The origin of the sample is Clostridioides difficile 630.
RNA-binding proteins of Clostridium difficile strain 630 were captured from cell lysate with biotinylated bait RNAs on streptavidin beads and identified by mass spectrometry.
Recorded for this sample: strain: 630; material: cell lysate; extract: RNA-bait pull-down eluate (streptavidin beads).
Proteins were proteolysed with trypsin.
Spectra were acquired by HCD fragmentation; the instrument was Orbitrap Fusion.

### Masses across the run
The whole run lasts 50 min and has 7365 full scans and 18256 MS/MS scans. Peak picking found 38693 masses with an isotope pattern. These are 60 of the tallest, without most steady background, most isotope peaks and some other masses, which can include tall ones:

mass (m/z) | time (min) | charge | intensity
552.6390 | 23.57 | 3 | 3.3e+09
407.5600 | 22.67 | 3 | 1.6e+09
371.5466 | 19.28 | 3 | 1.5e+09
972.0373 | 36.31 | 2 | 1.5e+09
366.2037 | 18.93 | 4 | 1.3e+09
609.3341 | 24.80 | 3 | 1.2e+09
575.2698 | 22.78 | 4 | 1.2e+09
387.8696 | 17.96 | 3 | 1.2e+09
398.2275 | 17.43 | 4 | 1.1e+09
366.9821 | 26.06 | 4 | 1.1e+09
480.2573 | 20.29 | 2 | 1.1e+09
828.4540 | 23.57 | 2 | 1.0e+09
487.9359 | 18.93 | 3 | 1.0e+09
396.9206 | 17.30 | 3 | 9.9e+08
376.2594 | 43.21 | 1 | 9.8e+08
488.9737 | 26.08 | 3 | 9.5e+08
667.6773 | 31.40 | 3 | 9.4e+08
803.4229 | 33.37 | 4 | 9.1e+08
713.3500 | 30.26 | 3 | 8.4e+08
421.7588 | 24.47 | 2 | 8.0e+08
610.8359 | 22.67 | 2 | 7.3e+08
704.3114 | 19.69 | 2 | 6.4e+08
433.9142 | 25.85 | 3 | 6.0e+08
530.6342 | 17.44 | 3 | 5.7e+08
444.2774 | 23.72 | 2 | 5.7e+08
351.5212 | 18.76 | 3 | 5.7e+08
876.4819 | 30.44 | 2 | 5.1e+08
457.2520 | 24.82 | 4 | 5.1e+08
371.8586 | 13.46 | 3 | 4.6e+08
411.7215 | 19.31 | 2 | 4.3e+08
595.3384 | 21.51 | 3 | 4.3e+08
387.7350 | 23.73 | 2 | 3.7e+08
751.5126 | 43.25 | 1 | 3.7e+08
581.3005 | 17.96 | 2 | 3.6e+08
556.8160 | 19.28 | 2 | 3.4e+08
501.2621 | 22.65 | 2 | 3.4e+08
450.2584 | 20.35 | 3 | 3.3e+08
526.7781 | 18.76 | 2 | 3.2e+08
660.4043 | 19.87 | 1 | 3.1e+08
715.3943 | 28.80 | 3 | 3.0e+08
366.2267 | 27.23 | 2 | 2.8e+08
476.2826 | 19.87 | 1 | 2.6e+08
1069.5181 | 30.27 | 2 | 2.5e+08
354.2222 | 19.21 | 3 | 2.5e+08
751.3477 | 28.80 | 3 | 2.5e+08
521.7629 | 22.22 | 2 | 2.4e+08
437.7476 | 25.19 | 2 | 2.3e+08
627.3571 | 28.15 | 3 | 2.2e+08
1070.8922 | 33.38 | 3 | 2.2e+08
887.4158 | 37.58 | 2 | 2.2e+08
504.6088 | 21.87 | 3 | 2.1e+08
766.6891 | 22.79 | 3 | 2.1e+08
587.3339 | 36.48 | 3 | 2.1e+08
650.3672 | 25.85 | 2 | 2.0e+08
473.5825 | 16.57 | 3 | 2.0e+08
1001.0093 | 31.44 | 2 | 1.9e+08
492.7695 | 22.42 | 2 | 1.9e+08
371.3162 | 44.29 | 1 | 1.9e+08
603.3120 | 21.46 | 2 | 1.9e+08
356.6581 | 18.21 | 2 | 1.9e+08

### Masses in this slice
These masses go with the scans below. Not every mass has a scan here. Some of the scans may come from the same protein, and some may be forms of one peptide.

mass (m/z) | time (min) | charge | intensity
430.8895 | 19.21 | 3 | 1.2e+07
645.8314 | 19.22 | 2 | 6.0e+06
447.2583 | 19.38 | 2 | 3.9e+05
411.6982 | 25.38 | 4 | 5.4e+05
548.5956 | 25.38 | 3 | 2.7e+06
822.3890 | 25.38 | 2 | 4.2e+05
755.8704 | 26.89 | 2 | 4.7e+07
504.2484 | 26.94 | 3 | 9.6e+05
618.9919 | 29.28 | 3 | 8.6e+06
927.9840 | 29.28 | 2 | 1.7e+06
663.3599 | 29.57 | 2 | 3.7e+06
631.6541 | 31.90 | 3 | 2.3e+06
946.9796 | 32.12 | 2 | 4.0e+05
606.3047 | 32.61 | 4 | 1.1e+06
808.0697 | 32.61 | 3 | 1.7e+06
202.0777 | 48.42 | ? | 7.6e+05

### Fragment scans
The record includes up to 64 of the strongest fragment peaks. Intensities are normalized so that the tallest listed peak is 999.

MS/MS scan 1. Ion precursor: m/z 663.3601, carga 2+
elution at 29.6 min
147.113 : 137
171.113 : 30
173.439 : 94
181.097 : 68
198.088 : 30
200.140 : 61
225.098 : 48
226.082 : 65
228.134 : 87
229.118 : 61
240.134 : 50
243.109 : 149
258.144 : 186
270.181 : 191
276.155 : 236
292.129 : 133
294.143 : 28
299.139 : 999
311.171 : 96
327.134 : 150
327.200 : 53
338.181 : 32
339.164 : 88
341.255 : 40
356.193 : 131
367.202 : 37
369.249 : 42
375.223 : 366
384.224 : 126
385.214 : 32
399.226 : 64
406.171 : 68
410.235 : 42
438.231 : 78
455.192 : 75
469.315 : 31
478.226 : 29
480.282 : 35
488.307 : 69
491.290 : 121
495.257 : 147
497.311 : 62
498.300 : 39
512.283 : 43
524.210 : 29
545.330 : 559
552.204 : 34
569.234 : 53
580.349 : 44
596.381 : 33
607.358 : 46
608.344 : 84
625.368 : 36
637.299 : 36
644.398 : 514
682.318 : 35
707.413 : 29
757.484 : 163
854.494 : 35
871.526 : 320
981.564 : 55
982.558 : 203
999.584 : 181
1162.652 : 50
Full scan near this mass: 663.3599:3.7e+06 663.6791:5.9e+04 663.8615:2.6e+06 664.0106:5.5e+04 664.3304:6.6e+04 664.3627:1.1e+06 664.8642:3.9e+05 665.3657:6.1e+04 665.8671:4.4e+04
Peak assignments: y1 147.113; y2 276.155; y3 375.223; y4 488.307; y5 545.330; y6 644.398; y7 757.484; y8 871.526; y9 999.584; y10 1162.652; b2 327.134; b3 455.192; b4 569.234; b5 682.318; y2-H2O 258.144; y8-NH3 854.494; y9-H2O 981.564; y9-NH3 982.558; y9-H2O++ 491.290; b4-NH3 552.204; a2 299.139; int GI 171.113; int NI-CO 200.140; int NI 228.134; int VE 229.118; int QN 243.109; int IVG 270.181; int YQ 292.129; int NIV 327.200; int QNI 356.193; int VGIV 369.249; int NIVG 384.224; int GIVE 399.226; int YQN 406.171
Putative peptide: YYQNIVGIVEK
Assignment confidence: 0.99

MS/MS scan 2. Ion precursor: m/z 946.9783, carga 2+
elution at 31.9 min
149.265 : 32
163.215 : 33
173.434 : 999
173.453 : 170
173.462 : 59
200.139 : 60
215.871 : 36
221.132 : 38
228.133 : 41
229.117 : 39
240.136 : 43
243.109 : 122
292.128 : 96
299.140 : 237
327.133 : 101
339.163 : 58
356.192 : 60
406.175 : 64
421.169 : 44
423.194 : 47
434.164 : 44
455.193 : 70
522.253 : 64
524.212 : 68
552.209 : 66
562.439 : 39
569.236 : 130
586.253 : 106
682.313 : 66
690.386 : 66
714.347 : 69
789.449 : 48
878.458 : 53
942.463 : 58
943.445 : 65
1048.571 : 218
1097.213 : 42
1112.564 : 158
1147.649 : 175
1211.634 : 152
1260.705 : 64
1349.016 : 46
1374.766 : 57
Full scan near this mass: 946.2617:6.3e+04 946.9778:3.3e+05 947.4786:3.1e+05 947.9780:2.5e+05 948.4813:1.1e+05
Against scan 1, the neutral mass is about 567.24 Da heavier. The peaks in common include that scan's b2, b3, b4 and b5. Shifted by that mass: that scan's y1 to 714.347 (y5 here), y3 to 942.463 (y7 here), y5 to 1112.564 (y9 here), y6 to 1211.634 (y10 here).
Peak assignments: y3 423.194; y4 586.253; y5 714.347; y7 942.463; y9 1112.564; y10 1211.634; b2 327.133; b3 455.193; b4 569.236; b5 682.313; y4-CH4SO 522.253; y7-CH4SO 878.458; y9-CH4SO 1048.571; y12-CH4SO 1374.766; b4-NH3 552.209; a2 299.140; int QNI 356.192
Putative peptide: YYQNIVGIVEKYM[Oxidation]EK
Assignment confidence: 0.99

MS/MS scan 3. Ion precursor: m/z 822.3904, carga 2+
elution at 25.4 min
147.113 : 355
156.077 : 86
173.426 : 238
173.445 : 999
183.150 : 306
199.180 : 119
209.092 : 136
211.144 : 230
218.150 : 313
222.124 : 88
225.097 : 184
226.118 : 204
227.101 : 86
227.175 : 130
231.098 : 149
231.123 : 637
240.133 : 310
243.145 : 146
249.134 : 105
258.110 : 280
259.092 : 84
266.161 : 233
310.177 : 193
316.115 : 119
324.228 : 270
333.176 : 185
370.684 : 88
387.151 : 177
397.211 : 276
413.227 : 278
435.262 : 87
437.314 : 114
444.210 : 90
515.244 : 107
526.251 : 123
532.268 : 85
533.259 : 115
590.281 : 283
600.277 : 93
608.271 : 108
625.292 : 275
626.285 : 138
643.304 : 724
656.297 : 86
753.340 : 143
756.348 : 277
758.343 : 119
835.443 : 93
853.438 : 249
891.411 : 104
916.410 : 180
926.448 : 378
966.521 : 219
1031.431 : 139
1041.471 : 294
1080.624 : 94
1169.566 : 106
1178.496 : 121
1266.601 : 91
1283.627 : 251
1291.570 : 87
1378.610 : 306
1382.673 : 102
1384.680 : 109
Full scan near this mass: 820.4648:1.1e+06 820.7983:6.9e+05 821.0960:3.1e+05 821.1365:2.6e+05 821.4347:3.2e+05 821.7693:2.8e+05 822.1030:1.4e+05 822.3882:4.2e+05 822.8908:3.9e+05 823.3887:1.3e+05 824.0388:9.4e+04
Peak assignments: y1 147.113; y2 218.150; y3 333.176; y5 533.259; y6 590.281; y7 753.340; y8 916.410; y9 1031.431; y10 1178.496; y11 1291.570; y12 1378.610; y13++ 758.343; b2 266.161; b11++ 656.297; y4-H2O 444.210; y5-H2O 515.244; b2-NH3 249.134; int GAE 258.110; int AED 316.115; int AEDA 387.151
Putative peptide: KHSLFDYYGAEDAK
Assignment confidence: 0.99

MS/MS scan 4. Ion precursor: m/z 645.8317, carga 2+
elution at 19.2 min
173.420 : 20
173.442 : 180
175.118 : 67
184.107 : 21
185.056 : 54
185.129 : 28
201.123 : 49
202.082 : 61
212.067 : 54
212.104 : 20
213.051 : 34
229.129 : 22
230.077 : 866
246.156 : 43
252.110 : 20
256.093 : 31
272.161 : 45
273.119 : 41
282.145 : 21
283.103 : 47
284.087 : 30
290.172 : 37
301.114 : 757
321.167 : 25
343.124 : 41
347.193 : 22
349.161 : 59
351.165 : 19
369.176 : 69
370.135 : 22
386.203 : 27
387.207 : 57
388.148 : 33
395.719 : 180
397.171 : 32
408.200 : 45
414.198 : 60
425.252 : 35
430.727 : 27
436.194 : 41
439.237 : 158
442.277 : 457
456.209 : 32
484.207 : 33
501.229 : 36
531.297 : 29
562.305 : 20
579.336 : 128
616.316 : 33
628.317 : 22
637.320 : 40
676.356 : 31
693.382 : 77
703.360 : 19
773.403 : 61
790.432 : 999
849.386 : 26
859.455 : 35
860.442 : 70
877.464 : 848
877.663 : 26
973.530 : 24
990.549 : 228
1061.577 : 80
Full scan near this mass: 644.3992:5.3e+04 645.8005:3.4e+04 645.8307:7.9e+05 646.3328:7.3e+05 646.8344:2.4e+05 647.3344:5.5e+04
Peak assignments: y1 175.118; y2 246.156; y4 442.277; y5 579.336; y6 693.382; y6++ 347.193; y7 790.432; y7++ 395.719; y8 877.464; y8++ 439.237; y9 990.549; y10 1061.577; y10++ 531.297; b2 230.077; b3 301.114; b4 414.198; b5 501.229; b8 849.386; y2-NH3 229.129; y4-NH3 425.252; y5-NH3 562.305; y6-NH3 676.356; y7-NH3 773.403; y7-NH3++ 387.207; y8-H2O 859.455; y8-NH3 860.442; y8-NH3++ 430.727; y9-NH3 973.530; b2-H2O 212.067; b2-NH3 213.051; b3-H2O 283.103; b3-NH3 284.087; b4-NH3 397.171; b5-NH3 484.207; a2 202.082; a3 273.119; a4 386.203; prec-NH3++ 637.320; int PN-CO 184.107; int AL 185.129; int LS 201.123; int PN 212.104; int NH 252.110; int ALS 272.161; int PNH 349.161; int SPNH 436.194; int PNHPVA 616.316
Putative peptide: DNALSPNHPVAR
Assignment confidence: 0.99

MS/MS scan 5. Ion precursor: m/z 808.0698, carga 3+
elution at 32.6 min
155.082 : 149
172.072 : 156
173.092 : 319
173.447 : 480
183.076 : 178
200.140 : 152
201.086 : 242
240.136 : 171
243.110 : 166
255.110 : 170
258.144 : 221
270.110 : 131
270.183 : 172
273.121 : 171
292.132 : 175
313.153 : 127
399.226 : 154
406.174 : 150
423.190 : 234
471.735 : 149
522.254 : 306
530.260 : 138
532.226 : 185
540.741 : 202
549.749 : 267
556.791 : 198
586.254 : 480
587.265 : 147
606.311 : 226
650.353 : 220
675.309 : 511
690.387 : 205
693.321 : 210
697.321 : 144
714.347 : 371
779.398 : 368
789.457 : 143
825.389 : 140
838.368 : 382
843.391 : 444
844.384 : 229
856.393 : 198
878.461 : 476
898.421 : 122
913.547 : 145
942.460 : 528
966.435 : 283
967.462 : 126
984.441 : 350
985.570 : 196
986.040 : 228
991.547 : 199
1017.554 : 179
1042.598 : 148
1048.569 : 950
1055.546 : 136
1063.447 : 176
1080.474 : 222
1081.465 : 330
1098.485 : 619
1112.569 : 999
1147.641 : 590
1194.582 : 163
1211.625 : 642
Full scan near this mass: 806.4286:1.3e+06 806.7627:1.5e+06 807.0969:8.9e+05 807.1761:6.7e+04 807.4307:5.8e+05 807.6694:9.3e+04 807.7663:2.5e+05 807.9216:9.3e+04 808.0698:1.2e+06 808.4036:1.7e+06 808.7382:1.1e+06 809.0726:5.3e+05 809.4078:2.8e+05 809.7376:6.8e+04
Compared with scan 2, the neutral mass is about 529.25 Da heavier. Recurring here: scan 2's y3, y4, y5, y7, y9 and y10. Moved by the same mass: that scan's b2 to 856.393 (b7 here), b3 to 984.441 (b8 here), b4 to 1098.485 (b9 here).
Peak assignments: y3 423.190; y4 586.254; y5 714.347; y6 843.391; y7 942.460; y7++ 471.735; y8 1055.546; y9 1112.569; y9++ 556.791; y10 1211.625; y10++ 606.311; b2 201.086; b5 530.260; b6 693.321; b7 856.393; b8 984.441; b9 1098.485; b9++ 549.749; y2-H2O 258.144; y4-CH4SO 522.254; y5-CH4SO 650.353; y5-NH3 697.321; y6-CH4SO 779.398; y6-H2O 825.389; y7-CH4SO 878.461; y8-CH4SO 991.547; y9-CH4SO 1048.569; y10-CH4SO 1147.641; b2-H2O 183.076; b3-H2O 270.110; b6-H2O 675.309; b7-H2O 838.368; b8-H2O 966.435; b9-H2O 1080.474; b9-NH3 1081.465; b9-H2O++ 540.741; a2 173.092; int QN 243.110; int ASN-H2O 255.110; int IVG 270.183; int ASN 273.121; int YQ 292.132; int GIVE 399.226; int YQN 406.174
Putative peptide: EASNKYYQNIVGIVEKYM[Oxidation]EK
Assignment confidence: 0.99

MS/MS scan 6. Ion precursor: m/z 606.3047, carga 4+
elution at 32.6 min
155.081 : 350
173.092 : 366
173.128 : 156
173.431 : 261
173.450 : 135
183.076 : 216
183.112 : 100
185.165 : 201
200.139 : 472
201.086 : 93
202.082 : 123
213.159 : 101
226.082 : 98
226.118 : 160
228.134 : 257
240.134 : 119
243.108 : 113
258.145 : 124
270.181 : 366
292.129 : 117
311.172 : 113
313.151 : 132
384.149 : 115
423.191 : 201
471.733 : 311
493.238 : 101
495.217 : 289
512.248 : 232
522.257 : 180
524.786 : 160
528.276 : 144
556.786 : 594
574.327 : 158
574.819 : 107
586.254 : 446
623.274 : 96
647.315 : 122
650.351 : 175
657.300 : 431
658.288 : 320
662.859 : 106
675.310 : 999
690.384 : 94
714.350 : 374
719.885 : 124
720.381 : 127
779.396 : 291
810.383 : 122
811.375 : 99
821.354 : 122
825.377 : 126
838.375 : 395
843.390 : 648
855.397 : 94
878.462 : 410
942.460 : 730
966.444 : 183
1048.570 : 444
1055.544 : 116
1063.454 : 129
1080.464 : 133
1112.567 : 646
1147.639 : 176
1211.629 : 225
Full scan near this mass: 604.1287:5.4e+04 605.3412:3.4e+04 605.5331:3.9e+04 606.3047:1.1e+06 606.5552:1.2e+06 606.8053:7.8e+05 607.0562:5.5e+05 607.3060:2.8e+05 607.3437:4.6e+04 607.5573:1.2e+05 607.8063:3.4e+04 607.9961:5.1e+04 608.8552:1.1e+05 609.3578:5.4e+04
Same neutral mass as scan 5, at another charge and at about the same time. The peaks in common include scan 5's y5, y6, y7, y7++, y8, y9, y9++ and y10.
Peak assignments: y3 423.191; y4 586.254; y5 714.350; y6 843.390; y7 942.460; y7++ 471.733; y8 1055.544; y8++ 528.276; y9 1112.567; y9++ 556.786; y10 1211.629; y11++ 662.859; y12++ 719.885; b2 201.086; y2-H2O 258.145; y4-CH4SO 522.257; y5-CH4SO 650.351; y6-CH4SO 779.396; y6-H2O 825.377; y7-CH4SO 878.462; y9-CH4SO 1048.570; y9-CH4SO++ 524.786; y10-CH4SO 1147.639; b2-H2O 183.076; b4-H2O 384.149; b5-H2O 512.248; b6-H2O 675.310; b7-H2O 838.375; b11-NH3++ 647.315; a2 173.092; int IV-CO 185.165; int NI-CO 200.139; int SN 202.082; int IV 213.159; int NI 228.134; int QN 243.108; int IVG 270.181; int YQ 292.129; int SNKY 493.238; y12++ isotope 720.381
Putative peptide: EASNKYYQNIVGIVEKYM[Oxidation]EK
Assignment confidence: 0.99

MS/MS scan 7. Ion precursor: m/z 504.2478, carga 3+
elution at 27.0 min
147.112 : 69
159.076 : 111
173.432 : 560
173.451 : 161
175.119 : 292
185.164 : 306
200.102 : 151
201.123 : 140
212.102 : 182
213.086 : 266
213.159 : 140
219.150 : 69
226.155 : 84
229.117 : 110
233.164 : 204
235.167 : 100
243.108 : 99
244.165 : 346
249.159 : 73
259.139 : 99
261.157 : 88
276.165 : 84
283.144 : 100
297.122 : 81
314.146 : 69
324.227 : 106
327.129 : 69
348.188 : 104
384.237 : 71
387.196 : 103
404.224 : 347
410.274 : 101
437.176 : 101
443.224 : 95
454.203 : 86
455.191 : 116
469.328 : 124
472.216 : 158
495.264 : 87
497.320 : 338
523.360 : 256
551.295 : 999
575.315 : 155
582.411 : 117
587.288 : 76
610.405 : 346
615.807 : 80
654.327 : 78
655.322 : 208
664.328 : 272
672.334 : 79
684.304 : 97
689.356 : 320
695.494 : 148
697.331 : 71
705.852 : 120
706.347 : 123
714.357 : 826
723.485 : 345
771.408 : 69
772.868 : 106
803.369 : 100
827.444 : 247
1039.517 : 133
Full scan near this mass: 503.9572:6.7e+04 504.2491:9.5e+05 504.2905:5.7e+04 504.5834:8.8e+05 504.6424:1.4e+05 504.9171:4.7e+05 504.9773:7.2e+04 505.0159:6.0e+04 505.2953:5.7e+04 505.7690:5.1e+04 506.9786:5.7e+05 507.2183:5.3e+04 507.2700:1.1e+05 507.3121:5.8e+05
Peak assignments: y1 175.119; y2 276.165; y3 404.224; y4 551.295; y5 714.357; y6 827.444; y8 1039.517; b2 159.076; b5 472.216; b7 684.304; y2-NH3 259.139; y3-NH3 387.196; y5-NH3 697.331; b3-H2O 212.102; b5-H2O 454.203; b5-NH3 455.191; int AQN 314.146; int NPD 327.129
Putative peptide: GTAQNPDIYFQTR
Assignment confidence: 0.99

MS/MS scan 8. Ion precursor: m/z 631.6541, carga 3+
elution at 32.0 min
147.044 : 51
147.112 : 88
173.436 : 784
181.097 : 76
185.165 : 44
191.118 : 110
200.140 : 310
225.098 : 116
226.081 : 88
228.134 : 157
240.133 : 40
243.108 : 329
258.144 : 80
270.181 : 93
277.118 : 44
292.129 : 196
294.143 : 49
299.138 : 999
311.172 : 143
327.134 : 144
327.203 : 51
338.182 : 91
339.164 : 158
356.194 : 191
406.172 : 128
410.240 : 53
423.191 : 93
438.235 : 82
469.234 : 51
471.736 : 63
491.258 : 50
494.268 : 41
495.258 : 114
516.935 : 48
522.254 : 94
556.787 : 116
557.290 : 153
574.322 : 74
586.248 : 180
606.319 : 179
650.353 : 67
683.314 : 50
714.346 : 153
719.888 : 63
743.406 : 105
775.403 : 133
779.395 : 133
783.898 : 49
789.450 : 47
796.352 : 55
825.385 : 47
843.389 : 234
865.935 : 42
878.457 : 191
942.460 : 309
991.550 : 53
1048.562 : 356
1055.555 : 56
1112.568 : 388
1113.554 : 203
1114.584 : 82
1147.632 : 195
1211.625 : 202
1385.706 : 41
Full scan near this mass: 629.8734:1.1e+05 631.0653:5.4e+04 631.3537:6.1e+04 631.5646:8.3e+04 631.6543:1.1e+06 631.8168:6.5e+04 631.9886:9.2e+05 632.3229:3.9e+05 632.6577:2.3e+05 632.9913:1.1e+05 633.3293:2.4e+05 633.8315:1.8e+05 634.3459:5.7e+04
Same neutral mass as scan 2, at another charge and at about the same time. Recurring here: scan 2's b2, y3, y4, y5, y7, y9 and y10.
Peak assignments: y1 147.112; y3 423.191; y4 586.248; y5 714.346; y6 843.389; y7 942.460; y7++ 471.736; y8 1055.555; y9 1112.568; y9++ 556.787; y10 1211.625; y10++ 606.319; y12++ 719.888; y13++ 783.898; b2 327.134; y2-H2O 258.144; y3-NH3 406.172; y4-CH4SO 522.254; y5-CH4SO 650.353; y6-CH4SO 779.395; y6-H2O 825.385; y7-CH4SO 878.457; y8-CH4SO 991.550; y9-CH4SO 1048.562; y10-CH4SO 1147.632; y10-CH4SO++ 574.322; y13-NH3++ 775.403; a2 299.138; int NI-CO 200.140; int NI 228.134; int QN 243.108; int IVG 270.181; int YQ 292.129; int NIV 327.203; int QNI 356.194; y9++ isotope 557.290
Putative peptide: YYQNIVGIVEKYM[Oxidation]EK
Assignment confidence: 0.99

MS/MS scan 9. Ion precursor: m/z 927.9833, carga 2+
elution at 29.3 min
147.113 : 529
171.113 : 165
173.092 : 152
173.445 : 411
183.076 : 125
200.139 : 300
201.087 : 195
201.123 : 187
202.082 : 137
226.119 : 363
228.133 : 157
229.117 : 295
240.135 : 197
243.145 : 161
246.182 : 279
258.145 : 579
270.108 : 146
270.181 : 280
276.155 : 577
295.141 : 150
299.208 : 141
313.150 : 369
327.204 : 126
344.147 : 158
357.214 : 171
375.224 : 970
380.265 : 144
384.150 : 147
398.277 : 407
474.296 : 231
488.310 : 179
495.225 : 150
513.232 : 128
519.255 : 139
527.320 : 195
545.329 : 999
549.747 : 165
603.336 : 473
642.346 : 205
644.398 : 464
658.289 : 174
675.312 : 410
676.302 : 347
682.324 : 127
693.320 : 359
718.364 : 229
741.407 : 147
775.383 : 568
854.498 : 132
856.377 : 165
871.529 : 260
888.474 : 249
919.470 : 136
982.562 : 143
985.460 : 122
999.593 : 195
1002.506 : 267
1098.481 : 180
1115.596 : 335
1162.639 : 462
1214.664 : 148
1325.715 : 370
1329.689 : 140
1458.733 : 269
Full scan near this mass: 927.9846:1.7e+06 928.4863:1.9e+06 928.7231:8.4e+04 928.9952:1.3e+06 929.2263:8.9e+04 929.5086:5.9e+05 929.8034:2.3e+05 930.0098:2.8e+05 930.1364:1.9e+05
Against scan 1, the neutral mass is about 529.25 Da heavier. Recurring here: scan 1's y2, y3, y4, y5, y6, y8, y9 and y10. Shifted by that mass: that scan's b2 to 856.377 (b7 here), b4 to 1098.481 (b9 here).
Peak assignments: y1 147.113; y2 276.155; y3 375.224; y4 488.310; y5 545.329; y6 644.398; y8 871.529; y9 999.593; y10 1162.639; y11 1325.715; b2 201.087; b6 693.320; b7 856.377; b9 1098.481; b9++ 549.747; y2-H2O 258.145; y3-H2O 357.214; y5-H2O 527.320; y8-NH3 854.498; y9-NH3 982.562; b2-H2O 183.076; b3-H2O 270.108; b4-H2O 384.150; b5-NH3 513.232; b6-H2O 675.312; b6-NH3 676.302; a2 173.092; prec-NH3++ 919.470; int NI-CO 200.139; int VE-CO 201.123; int SN 202.082; int NI 228.133; int VE 229.117; int NK 243.145; int IVG 270.181; int NIV 327.204; int YQNI 519.255
Putative peptide: EASNKYYQNIVGIVEK
Assignment confidence: 0.99
Another precursor seems to contribute: VAKVEDVLNIGDEVEVK (2+, m/z 928.51): b2 171.113; y2 246.182; b3 299.208; b4 398.277; y5 603.336; b6 642.346; y6 718.364; y7 775.383; y9 1002.506; y10 1115.596; y11 1214.664; y12 1329.689; y13 1458.733

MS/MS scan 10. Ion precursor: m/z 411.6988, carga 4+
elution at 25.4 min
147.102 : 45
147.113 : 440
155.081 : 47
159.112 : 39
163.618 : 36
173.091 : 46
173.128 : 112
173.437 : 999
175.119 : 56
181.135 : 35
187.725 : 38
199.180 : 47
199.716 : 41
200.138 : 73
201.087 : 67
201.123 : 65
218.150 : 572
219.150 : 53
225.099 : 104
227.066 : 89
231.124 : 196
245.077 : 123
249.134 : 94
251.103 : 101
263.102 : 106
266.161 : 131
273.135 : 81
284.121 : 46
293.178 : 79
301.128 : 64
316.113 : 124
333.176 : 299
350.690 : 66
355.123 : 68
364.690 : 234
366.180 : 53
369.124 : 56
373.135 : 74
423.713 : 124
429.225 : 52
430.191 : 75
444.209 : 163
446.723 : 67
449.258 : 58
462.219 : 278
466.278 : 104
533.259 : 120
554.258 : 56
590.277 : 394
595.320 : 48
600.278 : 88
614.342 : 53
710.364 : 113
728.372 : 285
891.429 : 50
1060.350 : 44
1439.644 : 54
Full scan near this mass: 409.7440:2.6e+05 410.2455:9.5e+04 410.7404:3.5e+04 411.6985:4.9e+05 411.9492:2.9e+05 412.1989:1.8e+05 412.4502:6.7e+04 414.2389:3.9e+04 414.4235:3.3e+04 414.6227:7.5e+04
Same neutral mass as scan 3, at another charge and at about the same time. Recurring here: scan 3's b2, y1, y2, y3, y5 and y6.
Peak assignments: y1 147.113; y2 218.150; y3 333.176; y4 462.219; y5 533.259; y6 590.277; b2 266.161; b4 466.278; b6 728.372; b6++ 364.690; b7 891.429; y2-H2O 200.138; y2-NH3 201.123; y4-H2O 444.209; b2-NH3 249.134; b6-H2O 710.364; int AE-CO 173.091; int AE 201.087; int HS 225.099; int ED-H2O 227.066; int ED 245.077; int FD 263.102; int AED 316.113; int GAED 373.135
Putative peptide: KHSLFDYYGAEDAK
Assignment confidence: 0.99

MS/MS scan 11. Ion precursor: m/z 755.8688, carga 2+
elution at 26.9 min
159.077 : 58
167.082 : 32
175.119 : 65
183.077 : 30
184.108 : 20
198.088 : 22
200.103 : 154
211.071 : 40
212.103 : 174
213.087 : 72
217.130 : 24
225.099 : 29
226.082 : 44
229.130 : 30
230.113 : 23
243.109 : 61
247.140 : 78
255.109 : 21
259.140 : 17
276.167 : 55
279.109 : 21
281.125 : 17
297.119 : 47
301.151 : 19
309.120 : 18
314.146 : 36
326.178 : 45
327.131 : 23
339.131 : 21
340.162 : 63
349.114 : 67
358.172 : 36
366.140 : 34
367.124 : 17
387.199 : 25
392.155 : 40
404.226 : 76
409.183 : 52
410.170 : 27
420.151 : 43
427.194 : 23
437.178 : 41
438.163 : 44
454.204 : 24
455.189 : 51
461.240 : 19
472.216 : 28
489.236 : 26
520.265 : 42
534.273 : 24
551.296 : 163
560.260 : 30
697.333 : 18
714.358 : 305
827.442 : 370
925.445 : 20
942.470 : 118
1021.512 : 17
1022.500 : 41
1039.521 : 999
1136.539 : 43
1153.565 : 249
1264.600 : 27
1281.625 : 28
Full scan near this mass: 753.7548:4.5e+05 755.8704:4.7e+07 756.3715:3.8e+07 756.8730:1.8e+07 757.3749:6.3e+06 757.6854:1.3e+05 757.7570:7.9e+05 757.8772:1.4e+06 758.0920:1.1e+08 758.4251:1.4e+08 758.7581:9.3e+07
Same neutral mass as scan 7, at another charge and at about the same time. Recurring here: that scan's b5, y1, y2, y3, y4, y5, y6 and y8.
Peak assignments: y1 175.119; y2 276.167; y3 404.226; y4 551.296; y5 714.358; y6 827.442; y7 942.470; y8 1039.521; y8++ 520.265; y9 1153.565; y10 1281.625; b2 159.077; b3 230.113; b4 358.172; b5 472.216; y2-NH3 259.140; y3-NH3 387.199; y4-NH3 534.273; y5-NH3 697.333; y7-NH3 925.445; y8-H2O 1021.512; y8-NH3 1022.500; y9-NH3 1136.539; y10-NH3 1264.600; b3-H2O 212.103; b4-H2O 340.162; b5-H2O 454.204; b5-NH3 455.189; int AQ 200.103; int PD 213.087; int QN 243.109; int TAQ 301.151; int AQN 314.146; int NPD 327.131; int PDIY 489.236
Putative peptide: GTAQNPDIYFQTR
Assignment confidence: 0.99

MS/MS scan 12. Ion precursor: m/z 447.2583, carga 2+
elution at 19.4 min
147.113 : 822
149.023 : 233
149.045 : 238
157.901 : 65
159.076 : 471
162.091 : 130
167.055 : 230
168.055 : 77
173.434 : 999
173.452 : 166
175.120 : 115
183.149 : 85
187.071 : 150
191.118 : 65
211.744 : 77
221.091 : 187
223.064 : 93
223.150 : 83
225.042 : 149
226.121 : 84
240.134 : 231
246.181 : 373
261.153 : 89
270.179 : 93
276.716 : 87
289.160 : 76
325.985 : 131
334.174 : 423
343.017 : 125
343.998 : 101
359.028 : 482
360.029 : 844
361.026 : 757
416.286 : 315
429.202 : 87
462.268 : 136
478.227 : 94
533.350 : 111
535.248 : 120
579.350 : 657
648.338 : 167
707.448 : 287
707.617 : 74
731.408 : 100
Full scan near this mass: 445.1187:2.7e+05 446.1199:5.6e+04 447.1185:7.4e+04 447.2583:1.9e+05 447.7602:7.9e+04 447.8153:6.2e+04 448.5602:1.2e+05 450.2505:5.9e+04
Peak assignments: y1 147.113; y2 246.181; y4 416.286; y5 579.350; y6 707.448; b2 187.071; b4 478.227; b5 535.248; b6 648.338; a2 159.076; int GLV 270.179; int YGL 334.174; int KYGL 462.268
Putative peptide: GEKYGLVK
Assignment confidence: 0.99

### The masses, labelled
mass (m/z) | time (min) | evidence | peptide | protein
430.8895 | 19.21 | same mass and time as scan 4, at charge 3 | DNALSPNHPVAR | pfo
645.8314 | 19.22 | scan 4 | DNALSPNHPVAR | pfo
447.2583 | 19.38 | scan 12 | GEKYGLVK | pfo
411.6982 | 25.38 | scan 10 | KHSLFDYYGAEDAK | pfo
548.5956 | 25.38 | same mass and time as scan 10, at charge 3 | KHSLFDYYGAEDAK | pfo
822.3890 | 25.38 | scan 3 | KHSLFDYYGAEDAK | pfo
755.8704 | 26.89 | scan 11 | GTAQNPDIYFQTR | pfo
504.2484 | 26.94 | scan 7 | GTAQNPDIYFQTR | pfo
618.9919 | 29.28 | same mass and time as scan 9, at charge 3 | EASNKYYQNIVGIVEK | pfo
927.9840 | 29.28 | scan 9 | EASNKYYQNIVGIVEK | pfo
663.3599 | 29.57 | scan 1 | YYQNIVGIVEK | pfo
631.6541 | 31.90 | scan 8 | YYQNIVGIVEKYM[Oxidation]EK | pfo
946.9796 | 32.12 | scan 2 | YYQNIVGIVEKYM[Oxidation]EK | pfo
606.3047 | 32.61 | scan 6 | EASNKYYQNIVGIVEKYM[Oxidation]EK | pfo
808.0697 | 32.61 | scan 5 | EASNKYYQNIVGIVEKYM[Oxidation]EK | pfo
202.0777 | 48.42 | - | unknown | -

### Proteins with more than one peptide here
- Scans 1, 2, 3, 4, 5, 6, 7, 8, 9, 10, 11 and 12: 8 peptides of Pyruvate:ferredoxin oxidoreductase (pfo, Q183B6). These scans cover residues 205-249, 257-270 and 294-301 of its 1179 residues.